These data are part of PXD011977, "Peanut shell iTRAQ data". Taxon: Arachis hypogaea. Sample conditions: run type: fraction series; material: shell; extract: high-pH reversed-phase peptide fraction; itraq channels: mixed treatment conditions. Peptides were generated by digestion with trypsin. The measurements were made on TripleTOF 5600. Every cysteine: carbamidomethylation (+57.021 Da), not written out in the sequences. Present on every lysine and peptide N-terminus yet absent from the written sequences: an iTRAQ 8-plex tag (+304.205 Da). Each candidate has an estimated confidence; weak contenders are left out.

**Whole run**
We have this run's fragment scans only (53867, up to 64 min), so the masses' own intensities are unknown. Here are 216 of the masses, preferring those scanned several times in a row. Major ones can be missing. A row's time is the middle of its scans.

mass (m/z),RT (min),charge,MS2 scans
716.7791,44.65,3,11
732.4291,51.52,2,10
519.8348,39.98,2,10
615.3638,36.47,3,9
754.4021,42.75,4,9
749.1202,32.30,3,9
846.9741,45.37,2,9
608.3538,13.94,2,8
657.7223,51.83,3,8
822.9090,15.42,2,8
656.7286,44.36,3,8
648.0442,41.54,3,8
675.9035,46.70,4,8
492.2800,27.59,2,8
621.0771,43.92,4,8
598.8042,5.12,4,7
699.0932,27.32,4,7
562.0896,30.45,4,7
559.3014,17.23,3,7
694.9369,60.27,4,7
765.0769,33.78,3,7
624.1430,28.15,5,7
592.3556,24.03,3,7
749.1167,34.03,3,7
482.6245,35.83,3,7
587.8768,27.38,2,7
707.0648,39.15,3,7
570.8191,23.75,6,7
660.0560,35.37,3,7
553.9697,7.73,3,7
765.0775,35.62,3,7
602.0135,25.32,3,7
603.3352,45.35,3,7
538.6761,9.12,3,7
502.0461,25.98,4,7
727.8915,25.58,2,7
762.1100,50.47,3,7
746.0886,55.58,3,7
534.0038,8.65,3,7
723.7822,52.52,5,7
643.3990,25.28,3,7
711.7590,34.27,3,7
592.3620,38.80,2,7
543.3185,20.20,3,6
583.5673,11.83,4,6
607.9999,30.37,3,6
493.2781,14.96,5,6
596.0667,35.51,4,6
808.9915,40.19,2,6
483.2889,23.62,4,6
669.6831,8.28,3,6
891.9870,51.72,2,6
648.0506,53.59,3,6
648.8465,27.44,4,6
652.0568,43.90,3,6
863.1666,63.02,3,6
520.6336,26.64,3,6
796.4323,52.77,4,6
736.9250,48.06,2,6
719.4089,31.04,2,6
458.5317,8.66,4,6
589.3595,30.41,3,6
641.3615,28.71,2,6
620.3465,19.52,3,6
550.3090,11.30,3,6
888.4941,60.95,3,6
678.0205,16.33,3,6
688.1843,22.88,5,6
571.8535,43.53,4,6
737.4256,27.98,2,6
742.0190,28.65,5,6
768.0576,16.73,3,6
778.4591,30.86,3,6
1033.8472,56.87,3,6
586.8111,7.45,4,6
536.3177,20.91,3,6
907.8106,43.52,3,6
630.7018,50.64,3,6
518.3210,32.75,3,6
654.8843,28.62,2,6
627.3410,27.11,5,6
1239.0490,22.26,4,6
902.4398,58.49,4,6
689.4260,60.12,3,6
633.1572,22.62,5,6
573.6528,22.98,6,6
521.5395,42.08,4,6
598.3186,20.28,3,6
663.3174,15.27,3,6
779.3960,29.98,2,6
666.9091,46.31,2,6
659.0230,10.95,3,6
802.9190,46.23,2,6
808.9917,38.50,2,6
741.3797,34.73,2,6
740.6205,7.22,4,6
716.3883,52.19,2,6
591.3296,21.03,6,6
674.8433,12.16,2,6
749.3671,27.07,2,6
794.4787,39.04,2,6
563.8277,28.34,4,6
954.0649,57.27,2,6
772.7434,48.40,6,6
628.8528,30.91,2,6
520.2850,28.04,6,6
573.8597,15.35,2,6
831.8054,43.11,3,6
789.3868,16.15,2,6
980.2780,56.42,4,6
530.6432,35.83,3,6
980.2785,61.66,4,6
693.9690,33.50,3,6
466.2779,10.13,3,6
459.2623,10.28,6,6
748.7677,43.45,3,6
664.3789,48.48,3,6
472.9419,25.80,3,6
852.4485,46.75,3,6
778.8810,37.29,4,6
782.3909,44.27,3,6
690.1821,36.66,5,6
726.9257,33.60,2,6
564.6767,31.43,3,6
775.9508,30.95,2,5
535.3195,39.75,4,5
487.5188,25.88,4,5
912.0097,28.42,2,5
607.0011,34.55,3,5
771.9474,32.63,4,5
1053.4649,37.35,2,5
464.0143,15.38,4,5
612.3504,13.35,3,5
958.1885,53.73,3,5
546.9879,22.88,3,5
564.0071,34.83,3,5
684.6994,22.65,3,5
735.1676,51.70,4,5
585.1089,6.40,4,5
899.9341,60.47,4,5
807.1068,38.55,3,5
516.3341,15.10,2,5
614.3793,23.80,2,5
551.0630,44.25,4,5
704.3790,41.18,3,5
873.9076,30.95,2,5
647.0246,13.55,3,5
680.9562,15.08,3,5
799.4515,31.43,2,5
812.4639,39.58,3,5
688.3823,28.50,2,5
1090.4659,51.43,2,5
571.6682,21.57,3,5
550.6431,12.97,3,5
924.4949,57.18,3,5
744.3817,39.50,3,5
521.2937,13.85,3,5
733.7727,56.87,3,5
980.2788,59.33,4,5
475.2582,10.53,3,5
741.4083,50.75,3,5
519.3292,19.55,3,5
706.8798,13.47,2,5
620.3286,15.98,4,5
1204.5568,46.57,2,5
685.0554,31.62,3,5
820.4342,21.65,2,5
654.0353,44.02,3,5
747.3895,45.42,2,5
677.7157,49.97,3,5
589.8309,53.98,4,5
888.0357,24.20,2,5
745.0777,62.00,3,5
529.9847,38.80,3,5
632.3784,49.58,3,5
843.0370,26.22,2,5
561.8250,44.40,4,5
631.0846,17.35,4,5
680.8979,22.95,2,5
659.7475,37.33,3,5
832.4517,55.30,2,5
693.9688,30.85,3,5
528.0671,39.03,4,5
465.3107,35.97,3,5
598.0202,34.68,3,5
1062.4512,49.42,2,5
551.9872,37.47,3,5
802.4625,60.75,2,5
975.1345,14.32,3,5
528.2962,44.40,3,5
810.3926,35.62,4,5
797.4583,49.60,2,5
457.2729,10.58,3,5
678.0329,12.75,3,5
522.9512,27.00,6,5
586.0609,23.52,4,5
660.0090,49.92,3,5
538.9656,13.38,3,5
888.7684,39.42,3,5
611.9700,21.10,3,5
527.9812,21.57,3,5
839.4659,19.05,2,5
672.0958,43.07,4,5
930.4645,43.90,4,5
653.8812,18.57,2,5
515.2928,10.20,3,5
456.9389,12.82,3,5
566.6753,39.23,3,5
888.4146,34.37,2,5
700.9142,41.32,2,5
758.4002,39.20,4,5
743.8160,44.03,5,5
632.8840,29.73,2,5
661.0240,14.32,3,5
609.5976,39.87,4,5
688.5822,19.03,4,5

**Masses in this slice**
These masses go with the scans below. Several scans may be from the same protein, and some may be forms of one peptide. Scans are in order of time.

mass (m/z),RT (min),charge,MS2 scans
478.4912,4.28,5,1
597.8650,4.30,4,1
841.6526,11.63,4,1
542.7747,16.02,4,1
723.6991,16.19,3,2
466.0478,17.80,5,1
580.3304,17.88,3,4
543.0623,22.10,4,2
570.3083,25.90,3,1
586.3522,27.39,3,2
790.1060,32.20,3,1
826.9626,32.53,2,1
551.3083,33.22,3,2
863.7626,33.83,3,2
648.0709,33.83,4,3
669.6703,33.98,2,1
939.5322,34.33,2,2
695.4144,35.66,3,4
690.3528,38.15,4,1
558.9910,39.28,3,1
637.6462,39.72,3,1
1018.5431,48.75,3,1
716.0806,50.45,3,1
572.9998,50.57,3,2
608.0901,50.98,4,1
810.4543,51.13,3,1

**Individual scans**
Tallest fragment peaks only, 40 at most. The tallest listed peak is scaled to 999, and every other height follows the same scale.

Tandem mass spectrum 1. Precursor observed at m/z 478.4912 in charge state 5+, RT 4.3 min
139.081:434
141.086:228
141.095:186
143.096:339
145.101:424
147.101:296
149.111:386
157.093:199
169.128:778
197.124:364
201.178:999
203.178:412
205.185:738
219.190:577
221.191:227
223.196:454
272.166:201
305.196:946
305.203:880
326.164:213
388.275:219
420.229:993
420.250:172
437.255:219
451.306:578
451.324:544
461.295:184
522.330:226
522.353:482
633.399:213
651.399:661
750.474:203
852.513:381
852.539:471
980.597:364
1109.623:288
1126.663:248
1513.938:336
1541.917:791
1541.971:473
Peak annotations: b5 (1541.917), y3 (651.399), y1 (451.324), y2 (522.353), b2 (852.539), b3 (980.597), a5 (1513.938), b4 (1109.623), y3-H2O (633.399), y4 (750.474)
Top hit: DKQEKPVEAK
Reliability: 99%
Also possible: none in contention
Source protein: Cytochrome c oxidase subunit 6b-1 (Ahy_A07g036428, A0A445CG57)

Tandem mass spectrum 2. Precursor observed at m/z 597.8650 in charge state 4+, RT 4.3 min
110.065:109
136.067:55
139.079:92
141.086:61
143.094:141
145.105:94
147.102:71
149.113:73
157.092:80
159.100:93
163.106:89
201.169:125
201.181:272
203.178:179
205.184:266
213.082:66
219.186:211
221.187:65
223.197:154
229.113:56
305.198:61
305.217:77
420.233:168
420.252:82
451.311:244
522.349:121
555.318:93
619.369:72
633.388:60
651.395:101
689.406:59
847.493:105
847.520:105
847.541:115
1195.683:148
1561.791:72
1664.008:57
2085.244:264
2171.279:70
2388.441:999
Peak annotations: prec (2388.441), y1 (451.311), b1 (420.233), y2 (522.349), y5 (847.520), y3 (651.395), b4 2+ (555.318), y3-H2O (633.388)
Top hit: DKQEKPVEAK
Reliability: 99%
Also possible: none in contention
Source protein: Cytochrome c oxidase subunit 6b-1 (Ahy_A07g036428, A0A445CG57)

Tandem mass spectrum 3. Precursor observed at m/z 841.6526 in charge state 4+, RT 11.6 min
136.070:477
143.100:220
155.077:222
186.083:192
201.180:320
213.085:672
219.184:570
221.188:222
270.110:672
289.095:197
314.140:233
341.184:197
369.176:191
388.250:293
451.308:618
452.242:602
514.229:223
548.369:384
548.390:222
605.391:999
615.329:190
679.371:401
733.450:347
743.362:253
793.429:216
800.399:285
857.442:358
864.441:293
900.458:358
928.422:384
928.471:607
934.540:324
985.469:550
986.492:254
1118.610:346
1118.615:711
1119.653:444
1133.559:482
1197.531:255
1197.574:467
Peak annotations: y3 (605.391), int(GPD) (270.110), b1 (452.242), b7 (985.469), b3-CH4SO (679.371), y2 (548.369), y5 (733.450), y10 (1118.610), y8 (934.540), b4 (800.399), b9 (1197.531), b3 (743.362), int(GPDV) (369.176)
Top hit: M[Oxidation]YQGGAGPDVGGAGAGDDDYAPSGGSGAGPK
Reliability: 90%
Also possible: none in contention
Source protein: Heat shock cognate 70 kDa protein (Ahy_A06g027863, A0A445CQ19)

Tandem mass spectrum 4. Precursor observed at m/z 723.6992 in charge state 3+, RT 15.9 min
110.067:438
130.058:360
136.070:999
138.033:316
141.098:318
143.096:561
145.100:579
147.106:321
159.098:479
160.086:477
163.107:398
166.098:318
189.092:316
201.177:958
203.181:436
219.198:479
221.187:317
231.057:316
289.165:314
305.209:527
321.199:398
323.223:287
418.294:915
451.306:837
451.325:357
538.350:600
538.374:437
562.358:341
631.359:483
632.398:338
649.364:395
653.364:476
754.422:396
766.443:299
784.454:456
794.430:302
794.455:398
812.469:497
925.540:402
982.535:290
Peak annotations: b1 (418.294), y2 (538.350), b6 (925.540), y4 (754.422), y1 (451.325), b3 (562.358), b5-H2O (794.430), b7 (982.535)
Top hit: LGSSYLGSDDDTDSK with an M+1 precursor
Reliability: 99%
Also possible: none in contention
Source protein: Methyltransferase (Ahy_A09g043400, A0A445BI49)

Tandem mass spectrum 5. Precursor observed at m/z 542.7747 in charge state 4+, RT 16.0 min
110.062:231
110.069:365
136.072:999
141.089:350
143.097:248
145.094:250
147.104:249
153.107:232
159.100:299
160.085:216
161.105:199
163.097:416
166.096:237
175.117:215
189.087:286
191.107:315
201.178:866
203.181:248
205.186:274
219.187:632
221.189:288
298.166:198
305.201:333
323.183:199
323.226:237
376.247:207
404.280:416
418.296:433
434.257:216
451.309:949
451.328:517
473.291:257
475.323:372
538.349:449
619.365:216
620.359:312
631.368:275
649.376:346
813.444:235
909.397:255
Peak annotations: y2 (538.349), b1 (418.296), b2 (475.323), b4 (649.376), b4-H2O (631.368)
Top hit: LGSSYLGSDDDTDSK
Reliability: 90%
Also possible: none in contention
Source protein: Methyltransferase (Ahy_A09g043400, A0A445BI49)

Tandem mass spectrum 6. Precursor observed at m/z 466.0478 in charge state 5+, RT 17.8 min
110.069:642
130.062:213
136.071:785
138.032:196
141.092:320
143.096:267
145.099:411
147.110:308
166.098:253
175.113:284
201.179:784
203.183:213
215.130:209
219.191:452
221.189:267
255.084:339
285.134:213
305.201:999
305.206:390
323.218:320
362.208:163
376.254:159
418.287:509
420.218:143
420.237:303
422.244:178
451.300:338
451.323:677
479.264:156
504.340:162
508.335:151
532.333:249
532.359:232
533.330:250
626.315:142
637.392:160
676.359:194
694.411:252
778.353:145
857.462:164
Peak annotations: y1 (451.323), immonium H (110.069), y5-H2O 2+ (420.237), y4 (694.411), b2 (532.333), y5 (857.462), a2 (504.340), y3 (637.392)
Top hit: INFPGGGTHFHYGADK
Reliability: 90%
Also possible: none in contention
Source protein: Methyltransferase (Ahy_A09g043400, A0A445BI49)

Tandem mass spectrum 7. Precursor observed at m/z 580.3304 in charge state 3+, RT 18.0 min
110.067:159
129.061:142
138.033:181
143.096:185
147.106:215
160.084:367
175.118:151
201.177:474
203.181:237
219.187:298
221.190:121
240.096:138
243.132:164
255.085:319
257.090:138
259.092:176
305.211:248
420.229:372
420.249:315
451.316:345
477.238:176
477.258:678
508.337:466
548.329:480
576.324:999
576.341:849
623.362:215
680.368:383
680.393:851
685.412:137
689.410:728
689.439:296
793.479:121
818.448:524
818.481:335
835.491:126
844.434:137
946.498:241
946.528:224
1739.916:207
Peak annotations: b2 (477.258), b5 (818.448), y11-H2O 2+ (680.368), cleaved tag (305.211), y1 (175.118), b4-H2O (685.412)
Top hit: GDLIDEMLFIIR
Reliability: 35%
Also possible: none in contention
Source protein: Cyclic nucleotide-binding domain-containing protein (Ahy_A08g041088, A0A445C1M0), if the peptide is right

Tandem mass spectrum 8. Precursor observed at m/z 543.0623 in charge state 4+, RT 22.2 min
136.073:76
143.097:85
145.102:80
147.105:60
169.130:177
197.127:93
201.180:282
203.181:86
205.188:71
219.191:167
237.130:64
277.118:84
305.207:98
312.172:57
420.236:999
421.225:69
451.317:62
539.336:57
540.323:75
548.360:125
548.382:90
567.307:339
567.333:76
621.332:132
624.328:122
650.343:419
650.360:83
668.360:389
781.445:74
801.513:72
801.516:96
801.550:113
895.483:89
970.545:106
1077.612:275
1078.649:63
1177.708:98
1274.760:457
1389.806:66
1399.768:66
Peak annotations: b1 (420.236), y8 (1274.760), b3-H2O (650.343), b3 (668.360), b2 (567.307), y2 (548.360), y7 (1177.708), y4 (801.516), int(PV) (197.127), b5 (895.483), immonium Y (136.073), b4 (781.445), y6 (1078.649), y1 (451.317)
Top hit: DFTLNPVNYPRPK
Reliability: 99%
Also possible: none in contention
Source protein: alpha-D-xyloside xylohydrolase (DS421_19g671600, A0A6B9VD99)

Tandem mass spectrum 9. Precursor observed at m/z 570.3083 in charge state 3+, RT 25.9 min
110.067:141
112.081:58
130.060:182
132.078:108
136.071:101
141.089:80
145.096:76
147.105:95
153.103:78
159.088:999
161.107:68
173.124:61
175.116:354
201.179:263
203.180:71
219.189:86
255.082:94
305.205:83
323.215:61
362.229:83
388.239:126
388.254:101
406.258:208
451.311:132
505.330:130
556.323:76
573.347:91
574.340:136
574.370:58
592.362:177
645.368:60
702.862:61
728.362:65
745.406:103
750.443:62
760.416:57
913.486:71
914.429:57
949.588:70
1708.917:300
Peak annotations: y1 (175.116), prec (1708.917), b1 (406.258), b3 (592.362), b3-H2O (574.340), b2 (505.330), y6 (745.406), y4 (573.347), y4-NH3 (556.323), y6-NH3 (728.362), b4-H2O (760.416)
Top hit: TVSWWGDEIRR
Reliability: 99%
Also possible: none in contention
Source protein: alpha-D-xyloside xylohydrolase (DS421_19g671600, A0A6B9VD99)

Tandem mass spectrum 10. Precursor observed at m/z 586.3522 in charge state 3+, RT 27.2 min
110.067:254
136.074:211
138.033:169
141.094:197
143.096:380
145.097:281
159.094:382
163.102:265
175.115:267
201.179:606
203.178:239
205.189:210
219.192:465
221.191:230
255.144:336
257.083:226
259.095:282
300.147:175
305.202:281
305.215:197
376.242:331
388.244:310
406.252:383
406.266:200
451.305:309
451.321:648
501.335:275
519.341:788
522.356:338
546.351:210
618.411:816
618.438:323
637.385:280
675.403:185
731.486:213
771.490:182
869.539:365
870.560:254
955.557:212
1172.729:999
Peak annotations: b3 (618.411), b2 (519.341), y1 (451.321), y2 (522.356), y3 (637.385), b2-H2O (501.335), b4 (731.486), b1 (406.266), cleaved tag (305.215)
Top hit: TLVIFGGQDAK
Reliability: 99%
Also possible: none in contention
Source protein: ACB domain-containing protein (Ahy_A09g044692, A0A445BKI9)

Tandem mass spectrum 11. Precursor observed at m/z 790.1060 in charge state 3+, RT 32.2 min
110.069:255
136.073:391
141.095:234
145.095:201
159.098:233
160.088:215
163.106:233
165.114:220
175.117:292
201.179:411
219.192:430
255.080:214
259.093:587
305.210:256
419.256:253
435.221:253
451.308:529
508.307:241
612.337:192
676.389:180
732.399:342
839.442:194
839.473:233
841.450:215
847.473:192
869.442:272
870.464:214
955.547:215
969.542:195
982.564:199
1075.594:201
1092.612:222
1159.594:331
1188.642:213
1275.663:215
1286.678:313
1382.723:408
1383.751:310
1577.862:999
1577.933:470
Peak annotations: cleaved tag (305.210), immonium H (110.069), y5 2+ (419.256), y9 (1275.663), b6-H2O (1075.594)
Top hit: TRFRNNHVDSDIASK
Reliability: 50%
Also possible: SSAPRGSVHSLHSISARSAR with an M+1 precursor (15%)
The fragments do not clearly separate these candidates.
Source protein: 2-oxo-4-hydroxy-4-carboxy-5-ureidoimidazoline decarboxylase (Ahy_B05g077719, A0A444Z5B6), if the peptide is right

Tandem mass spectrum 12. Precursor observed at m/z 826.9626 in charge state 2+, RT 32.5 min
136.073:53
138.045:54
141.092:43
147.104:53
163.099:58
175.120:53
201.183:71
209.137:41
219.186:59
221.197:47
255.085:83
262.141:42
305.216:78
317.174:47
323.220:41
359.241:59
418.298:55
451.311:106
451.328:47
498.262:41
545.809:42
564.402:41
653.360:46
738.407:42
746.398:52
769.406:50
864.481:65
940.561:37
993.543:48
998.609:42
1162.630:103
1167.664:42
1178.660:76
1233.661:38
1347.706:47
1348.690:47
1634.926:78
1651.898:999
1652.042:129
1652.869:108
Peak annotations: y10 (1162.630), cleaved tag (305.216), b8 (1178.660), y7 (864.481), y3 (359.241), immonium Y (136.073), y1 (175.120), b10-NH3 (1347.706), y11 (1233.661)
Top hit: NAGIQNLYDAIR with an M+1 precursor
Reliability: 75%
Also possible: none in contention
Source protein: Armadillo repeat-containing protein (Ahy_B10g106459, A0A444XAY4), if the peptide is right

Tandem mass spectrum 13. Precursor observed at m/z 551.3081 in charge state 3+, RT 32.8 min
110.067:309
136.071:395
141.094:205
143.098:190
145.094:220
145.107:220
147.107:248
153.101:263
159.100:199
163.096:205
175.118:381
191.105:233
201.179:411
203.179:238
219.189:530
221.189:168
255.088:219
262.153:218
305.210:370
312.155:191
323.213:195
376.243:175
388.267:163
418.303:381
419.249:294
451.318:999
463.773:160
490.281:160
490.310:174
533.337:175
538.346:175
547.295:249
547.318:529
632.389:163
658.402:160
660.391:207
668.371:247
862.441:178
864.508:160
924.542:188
Peak annotations: b3 (547.318), y1 (175.118), cleaved tag (305.210), b1 (419.249), b4 (660.391)
Top hit: NAGIQNLYDAIR
Reliability: 90%
Also possible: none in contention
Source protein: Armadillo repeat-containing protein (Ahy_B10g106459, A0A444XAY4)

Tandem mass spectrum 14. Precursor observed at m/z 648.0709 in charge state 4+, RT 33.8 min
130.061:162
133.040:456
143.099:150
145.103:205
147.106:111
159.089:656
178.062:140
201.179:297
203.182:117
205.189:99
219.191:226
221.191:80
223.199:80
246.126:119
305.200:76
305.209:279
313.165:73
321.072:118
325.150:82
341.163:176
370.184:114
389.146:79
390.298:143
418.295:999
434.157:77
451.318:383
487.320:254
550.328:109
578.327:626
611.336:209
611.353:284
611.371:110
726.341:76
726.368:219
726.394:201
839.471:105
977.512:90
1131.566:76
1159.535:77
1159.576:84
Peak annotations: b1 (418.295), immonium W (159.089), b2 (578.327), y1 (451.318), y2 (611.353), y3 (726.368), int(PGW) (341.163), a1 (390.298), a2 (550.328), y4 (839.471), b7 (977.512), int(CLD) (389.146), y6 (1159.535), b9 (1131.566)
Top hit: ICPSGTGPGWICCLDCK
Reliability: 99%
Also possible: none in contention
Source protein: a variant or close relative of alpha-D-xyloside xylohydrolase (DS421_19g671600, A0A6B9VD99)

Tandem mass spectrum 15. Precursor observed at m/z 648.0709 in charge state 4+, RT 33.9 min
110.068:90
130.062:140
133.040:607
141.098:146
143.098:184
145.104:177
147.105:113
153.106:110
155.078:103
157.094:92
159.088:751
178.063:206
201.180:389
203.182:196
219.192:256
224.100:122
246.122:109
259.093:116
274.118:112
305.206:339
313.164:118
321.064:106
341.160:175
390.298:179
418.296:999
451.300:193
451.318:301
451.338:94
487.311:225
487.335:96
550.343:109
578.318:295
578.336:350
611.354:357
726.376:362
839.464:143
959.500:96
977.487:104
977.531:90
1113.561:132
The same precursor as scan 14 and at about the same time. The peaks in common include that scan's b1, b2, y1, y2, y3 and y4.
Peak annotations: b1 (418.296), y3 (726.376), y2 (611.354), b2 (578.336), y1 (451.318), a1 (390.298), int(PGW) (341.160), y4 (839.464), b9-H2O (1113.561), a2 (550.343), b7 (977.487), b7-H2O (959.500)
Top hit: ICPSGTGPGWICCLDCK
Reliability: 90%
Also possible: none in contention
Source protein: a variant or close relative of alpha-D-xyloside xylohydrolase (DS421_19g671600, A0A6B9VD99)

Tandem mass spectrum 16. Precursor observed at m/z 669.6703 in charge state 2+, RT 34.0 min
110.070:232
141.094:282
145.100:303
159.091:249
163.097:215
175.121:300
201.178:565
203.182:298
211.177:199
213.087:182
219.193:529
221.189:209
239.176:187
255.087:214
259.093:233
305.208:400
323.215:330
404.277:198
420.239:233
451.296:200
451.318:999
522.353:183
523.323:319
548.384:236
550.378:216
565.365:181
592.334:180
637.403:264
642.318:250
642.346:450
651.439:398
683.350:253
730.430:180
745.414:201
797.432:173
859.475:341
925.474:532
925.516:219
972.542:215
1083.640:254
Peak annotations: no ion series assigned
Top hit: unknown

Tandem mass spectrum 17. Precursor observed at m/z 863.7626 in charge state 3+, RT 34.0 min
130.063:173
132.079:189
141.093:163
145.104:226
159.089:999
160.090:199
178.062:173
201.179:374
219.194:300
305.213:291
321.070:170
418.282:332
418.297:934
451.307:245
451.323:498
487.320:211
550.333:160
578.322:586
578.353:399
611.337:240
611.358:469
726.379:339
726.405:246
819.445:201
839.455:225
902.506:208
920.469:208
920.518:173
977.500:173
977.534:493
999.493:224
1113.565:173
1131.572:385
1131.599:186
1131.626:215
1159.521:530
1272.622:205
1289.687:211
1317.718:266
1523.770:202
Same neutral mass as scan 14, in a different charge state and at about the same time. The peaks in common include scan 14's b2, b7, b9, y1, y2, y3, y4 and y6.
Peak annotations: immonium W (159.089), b1 (418.297), b2 (578.322), y6 (1159.521), y1 (451.323), y2 (611.358), b9 (1131.572), y3 (726.379), cleaved tag (305.213), y4 (839.455), y5 (999.493), b6 (920.469), y7 (1272.622), b5 (819.445), b9-H2O (1113.565), b7 (977.500), int(CC) (321.070), a2 (550.333)
Top hit: ICPSGTGPGWICCLDCK
Reliability: 99%
Also possible: none in contention
Source protein: a variant or close relative of alpha-D-xyloside xylohydrolase (DS421_19g671600, A0A6B9VD99)

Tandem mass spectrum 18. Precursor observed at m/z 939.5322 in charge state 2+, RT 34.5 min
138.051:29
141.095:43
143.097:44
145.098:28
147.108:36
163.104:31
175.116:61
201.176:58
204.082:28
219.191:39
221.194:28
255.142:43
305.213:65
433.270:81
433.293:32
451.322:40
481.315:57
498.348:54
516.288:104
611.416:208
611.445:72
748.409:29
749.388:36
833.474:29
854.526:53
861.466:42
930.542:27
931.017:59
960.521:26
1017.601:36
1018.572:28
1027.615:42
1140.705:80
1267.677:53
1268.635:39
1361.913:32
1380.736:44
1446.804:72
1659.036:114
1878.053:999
Peak annotations: y5 (611.416), b1 (433.270), cleaved tag (305.213), y1 (175.116), prec-NH3 2+ (931.017), y4-NH3 (481.315), y4 (498.348), y8 (854.526), b5 (861.466), a5 (833.474)
Top hit: QSNNIYGADIPLLR
Reliability: 90%
Also possible: none in contention
Source protein: alpha-D-xyloside xylohydrolase (DS421_19g671600, A0A6B9VD99)

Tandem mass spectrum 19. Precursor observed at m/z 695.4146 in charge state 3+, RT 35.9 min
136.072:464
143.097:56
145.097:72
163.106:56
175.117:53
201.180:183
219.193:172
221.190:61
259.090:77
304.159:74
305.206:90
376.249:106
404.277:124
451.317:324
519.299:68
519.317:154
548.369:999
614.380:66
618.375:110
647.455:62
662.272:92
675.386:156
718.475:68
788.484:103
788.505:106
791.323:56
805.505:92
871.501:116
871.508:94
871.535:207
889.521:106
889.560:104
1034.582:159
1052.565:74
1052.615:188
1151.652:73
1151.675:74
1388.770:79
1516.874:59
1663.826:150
Peak annotations: no ion series assigned
Top hit: unassigned

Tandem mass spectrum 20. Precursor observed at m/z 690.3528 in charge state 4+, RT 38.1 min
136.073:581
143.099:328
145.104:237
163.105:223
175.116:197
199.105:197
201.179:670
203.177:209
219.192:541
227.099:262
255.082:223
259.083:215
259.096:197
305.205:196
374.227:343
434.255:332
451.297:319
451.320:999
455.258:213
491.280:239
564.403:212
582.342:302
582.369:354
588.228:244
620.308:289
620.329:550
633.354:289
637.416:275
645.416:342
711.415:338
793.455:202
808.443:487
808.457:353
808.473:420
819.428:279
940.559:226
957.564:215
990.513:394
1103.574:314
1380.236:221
Peak annotations: y1 (451.320), b3 (620.329), y2 (582.369), y4 (808.457), y3 (711.415), b1 (434.255), b8 (1103.574), b5 (819.428), b2 (491.280)
Top hit: EGEAQGNLFLDDDELPEMK
Reliability: 99%
Also possible: none in contention
Source protein: alpha-D-xyloside xylohydrolase (DS421_19g671600, A0A6B9VD99)

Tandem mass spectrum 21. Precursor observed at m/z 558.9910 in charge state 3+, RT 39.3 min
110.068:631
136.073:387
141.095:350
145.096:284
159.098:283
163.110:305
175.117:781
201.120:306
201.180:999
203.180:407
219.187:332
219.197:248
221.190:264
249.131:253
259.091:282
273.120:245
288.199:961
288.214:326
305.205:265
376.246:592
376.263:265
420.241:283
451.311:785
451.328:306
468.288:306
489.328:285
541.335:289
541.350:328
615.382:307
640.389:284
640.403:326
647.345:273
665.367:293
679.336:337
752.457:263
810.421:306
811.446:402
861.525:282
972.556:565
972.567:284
Peak annotations: y2 (288.199), y1 (175.117), immonium Y (136.073), y5 (615.382), b4 (810.421)
Top hit: YLNDLHVLDLR
Reliability: 90%
Also possible: none in contention
Source protein: ACB domain-containing protein (Ahy_A09g044692, A0A445BKI9)

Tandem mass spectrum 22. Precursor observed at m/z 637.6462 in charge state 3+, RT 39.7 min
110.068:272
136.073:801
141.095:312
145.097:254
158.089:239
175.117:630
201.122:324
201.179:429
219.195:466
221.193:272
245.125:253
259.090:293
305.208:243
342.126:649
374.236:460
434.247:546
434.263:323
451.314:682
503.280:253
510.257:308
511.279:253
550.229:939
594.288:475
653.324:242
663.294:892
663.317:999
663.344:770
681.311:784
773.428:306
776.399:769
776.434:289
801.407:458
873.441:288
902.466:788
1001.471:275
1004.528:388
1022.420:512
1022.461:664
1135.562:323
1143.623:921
Peak annotations: y5 (663.317), y4 (550.229), b3 (681.311), y6 (776.399), y1 (175.117), b1 (434.247), b6 (1022.420), b2 (594.288), y8 (1004.528), a3 (653.324)
Top hit: ECSPEDLLIEMDR
Reliability: 99%
Also possible: none in contention
Source protein: a variant or close relative of Methyltransferase (Ahy_A09g043400, A0A445BI49)

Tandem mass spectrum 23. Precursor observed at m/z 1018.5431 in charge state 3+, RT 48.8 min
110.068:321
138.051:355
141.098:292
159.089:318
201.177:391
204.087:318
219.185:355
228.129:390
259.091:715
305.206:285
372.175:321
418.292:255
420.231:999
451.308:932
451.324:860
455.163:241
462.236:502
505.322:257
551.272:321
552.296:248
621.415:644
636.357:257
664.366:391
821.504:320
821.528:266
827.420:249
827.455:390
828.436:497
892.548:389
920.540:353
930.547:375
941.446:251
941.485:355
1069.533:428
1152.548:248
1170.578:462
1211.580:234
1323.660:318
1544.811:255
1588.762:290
Peak annotations: b1 (420.231), y1 (451.324), y3 (621.415), b7 (1170.578), b6 (1069.533), b3 (664.366), y6 (892.548), b5 (941.485), b2 (551.272), y5 (821.504), a3 (636.357), b4 (827.420), b7-H2O (1152.548)
Top hit: DMLYNQTFNLDQVQFAAEGIK
Reliability: 99%
Also possible: none in contention
Source protein: Charged multivesicular body protein (Ahy_A09g042820, A0A445BGU2)

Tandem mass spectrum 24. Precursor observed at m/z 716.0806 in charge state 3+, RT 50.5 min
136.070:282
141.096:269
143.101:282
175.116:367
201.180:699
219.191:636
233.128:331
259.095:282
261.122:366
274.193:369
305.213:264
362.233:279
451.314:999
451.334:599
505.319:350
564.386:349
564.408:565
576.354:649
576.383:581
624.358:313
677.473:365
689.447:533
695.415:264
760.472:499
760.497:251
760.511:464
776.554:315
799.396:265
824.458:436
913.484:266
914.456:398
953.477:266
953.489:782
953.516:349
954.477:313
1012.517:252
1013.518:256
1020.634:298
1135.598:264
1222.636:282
Peak annotations: b3 (576.354), b4 (689.447), y1 (175.116), b2 (505.319), y7 (799.396), y9 13C (1013.518), y9 (1012.517), b5 (760.497)
Top hit: TVAIAPYIVNYSGAVFR with an M+1 precursor
Reliability: 80%
Also possible: none in contention
Source protein: DUF1995 domain-containing protein (Ahy_B09g094620, A0A444XBZ5), if the peptide is right

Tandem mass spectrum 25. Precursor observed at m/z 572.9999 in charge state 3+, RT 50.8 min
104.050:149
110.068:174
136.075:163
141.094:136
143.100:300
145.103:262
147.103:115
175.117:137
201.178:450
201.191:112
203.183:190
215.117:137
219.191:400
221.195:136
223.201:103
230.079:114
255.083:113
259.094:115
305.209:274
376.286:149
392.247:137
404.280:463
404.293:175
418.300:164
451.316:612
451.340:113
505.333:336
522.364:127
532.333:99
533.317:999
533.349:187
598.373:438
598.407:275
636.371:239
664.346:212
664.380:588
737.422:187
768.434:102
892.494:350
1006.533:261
Peak annotations: y1 (451.316), y2-NH3 (505.333), y3-NH3 (636.371), b4 (737.422), b1 (418.300), immonium M (104.050), y2 (522.364), y4 (768.434)
Top hit: LFGDLVDMAK
Reliability: 85%
Also possible: none in contention
Source protein: TOM1-like protein (Ahy_B10g104977, A0A444X6U4)

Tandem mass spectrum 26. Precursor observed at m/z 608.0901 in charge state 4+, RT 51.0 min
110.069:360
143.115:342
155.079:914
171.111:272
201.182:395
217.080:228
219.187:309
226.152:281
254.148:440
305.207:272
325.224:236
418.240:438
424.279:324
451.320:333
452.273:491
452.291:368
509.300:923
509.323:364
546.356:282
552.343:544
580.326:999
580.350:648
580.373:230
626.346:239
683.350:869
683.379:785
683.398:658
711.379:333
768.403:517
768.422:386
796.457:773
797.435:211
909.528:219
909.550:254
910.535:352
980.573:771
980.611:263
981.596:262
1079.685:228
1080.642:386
Peak annotations: b2 (509.300), y7 (683.350), y8 (796.457), y10 (980.573), b3 (580.350), a3 (552.343), b5 (768.403), b1 (452.273), y4 (418.240), immonium H (110.069), b4 (711.379), a1 (424.279), y6 (626.346), int(DT) (217.080), y9 (909.528)
Top hit: FGAMGIDTPGVVALLGAHSVGR
Reliability: 99%
Also possible: none in contention
Source protein: Peroxidase (Ahy_A01g000803, A0A445AXI7)

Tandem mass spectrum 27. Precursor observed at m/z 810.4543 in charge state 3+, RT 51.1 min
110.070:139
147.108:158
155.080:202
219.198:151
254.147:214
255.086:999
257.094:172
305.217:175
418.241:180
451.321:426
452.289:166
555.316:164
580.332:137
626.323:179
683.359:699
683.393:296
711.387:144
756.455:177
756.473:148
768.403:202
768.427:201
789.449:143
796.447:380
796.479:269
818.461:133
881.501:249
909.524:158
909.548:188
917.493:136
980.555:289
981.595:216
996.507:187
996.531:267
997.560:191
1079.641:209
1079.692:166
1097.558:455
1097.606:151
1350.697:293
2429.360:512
Same neutral mass as scan 26, in a different charge state and at about the same time. The peaks in common include that scan's b4, b5, y4, y7, y8, y9 and y10.
Peak annotations: y7 (683.359), b8 (1097.558), y8 (796.447), b11 (1350.697), y10 (980.555), b6 (881.501), y11 (1079.641), int(PG) (155.080), b5 (768.403), b18-H2O 2+ (997.560), b7 (996.507), y4 (418.241), b1 (452.289), y9 (909.524), b4 (711.387), immonium H (110.070), b3 (580.332)
Top hit: FGAMGIDTPGVVALLGAHSVGR
Reliability: 99%
Also possible: none in contention
Source protein: Peroxidase (Ahy_A01g000803, A0A445AXI7)

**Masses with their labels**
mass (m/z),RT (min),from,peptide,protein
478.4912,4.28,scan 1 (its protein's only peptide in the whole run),DKQEKPVEAK,Cytochrome c oxidase subunit 6b-1 (A0A445CG57) (rests on one peptide)
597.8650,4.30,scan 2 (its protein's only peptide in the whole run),DKQEKPVEAK,Cytochrome c oxidase subunit 6b-1 (A0A445CG57) (rests on one peptide)
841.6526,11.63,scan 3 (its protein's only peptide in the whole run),M[Oxidation]YQGGAGPDVGGAGAGDDDYAPSGGSGAGPK,Heat shock cognate 70 kDa protein (A0A445CQ19) (rests on one peptide)
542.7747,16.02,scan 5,LGSSYLGSDDDTDSK,Methyltransferase (A0A445BI49)
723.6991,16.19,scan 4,LGSSYLGSDDDTDSK with an M+1 precursor,Methyltransferase (A0A445BI49)
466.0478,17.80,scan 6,INFPGGGTHFHYGADK,Methyltransferase (A0A445BI49)
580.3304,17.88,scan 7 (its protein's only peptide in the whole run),GDLIDEMLFIIR (only a guess),"Cyclic nucleotide-binding domain-containing protein (A0A445C1M0), if the peptide is right (rests on one peptide)"
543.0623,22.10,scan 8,DFTLNPVNYPRPK,alpha-D-xyloside xylohydrolase (A0A6B9VD99)
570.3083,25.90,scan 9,TVSWWGDEIRR,alpha-D-xyloside xylohydrolase (A0A6B9VD99)
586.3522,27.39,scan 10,TLVIFGGQDAK,ACB domain-containing protein (A0A445BKI9)
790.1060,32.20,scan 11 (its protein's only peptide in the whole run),TRFRNNHVDSDIASK (uncertain),"2-oxo-4-hydroxy-4-carboxy-5-ureidoimidazoline decarboxylase (A0A444Z5B6), if the peptide is right (rests on one peptide)"
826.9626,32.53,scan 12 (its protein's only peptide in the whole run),NAGIQNLYDAIR with an M+1 precursor (uncertain),"Armadillo repeat-containing protein (A0A444XAY4), if the peptide is right (rests on one peptide)"
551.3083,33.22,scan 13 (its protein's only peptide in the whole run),NAGIQNLYDAIR,Armadillo repeat-containing protein (A0A444XAY4) (rests on one peptide)
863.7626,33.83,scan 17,ICPSGTGPGWICCLDCK,a variant or close relative of alpha-D-xyloside xylohydrolase (A0A6B9VD99)
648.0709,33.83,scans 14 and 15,ICPSGTGPGWICCLDCK,a variant or close relative of alpha-D-xyloside xylohydrolase (A0A6B9VD99)
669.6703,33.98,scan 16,unassigned,-
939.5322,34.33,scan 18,QSNNIYGADIPLLR,alpha-D-xyloside xylohydrolase (A0A6B9VD99)
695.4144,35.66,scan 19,unassigned,-
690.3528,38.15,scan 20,EGEAQGNLFLDDDELPEMK,alpha-D-xyloside xylohydrolase (A0A6B9VD99)
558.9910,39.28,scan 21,YLNDLHVLDLR,ACB domain-containing protein (A0A445BKI9)
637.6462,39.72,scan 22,ECSPEDLLIEMDR,a variant or close relative of Methyltransferase (A0A445BI49)
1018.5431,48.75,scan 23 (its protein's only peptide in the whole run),DMLYNQTFNLDQVQFAAEGIK,Charged multivesicular body protein (A0A445BGU2) (rests on one peptide)
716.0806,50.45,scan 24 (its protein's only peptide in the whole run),TVAIAPYIVNYSGAVFR with an M+1 precursor (uncertain),"DUF1995 domain-containing protein (A0A444XBZ5), if the peptide is right (rests on one peptide)"
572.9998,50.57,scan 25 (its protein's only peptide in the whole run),LFGDLVDMAK,TOM1-like protein (A0A444X6U4) (rests on one peptide)
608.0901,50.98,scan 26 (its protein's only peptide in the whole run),FGAMGIDTPGVVALLGAHSVGR,Peroxidase (A0A445AXI7) (rests on one peptide)
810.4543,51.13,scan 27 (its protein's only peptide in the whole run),FGAMGIDTPGVVALLGAHSVGR,Peroxidase (A0A445AXI7) (rests on one peptide)

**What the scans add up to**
- Scans 4, 5, 6 and 22: 3 peptides of Methyltransferase (Ahy_A09g043400, A0A445BI49) or of its close relatives.
- Scans 8, 9, 14, 15, 17, 18 and 20: 5 peptides of alpha-D-xyloside xylohydrolase (DS421_19g671600, A0A6B9VD99) or of its close relatives.
- Scans 10 and 21: 2 peptides of ACB domain-containing protein (Ahy_A09g044692, A0A445BKI9). These scans cover residues 210-220 and 309-319 of its 670 residues.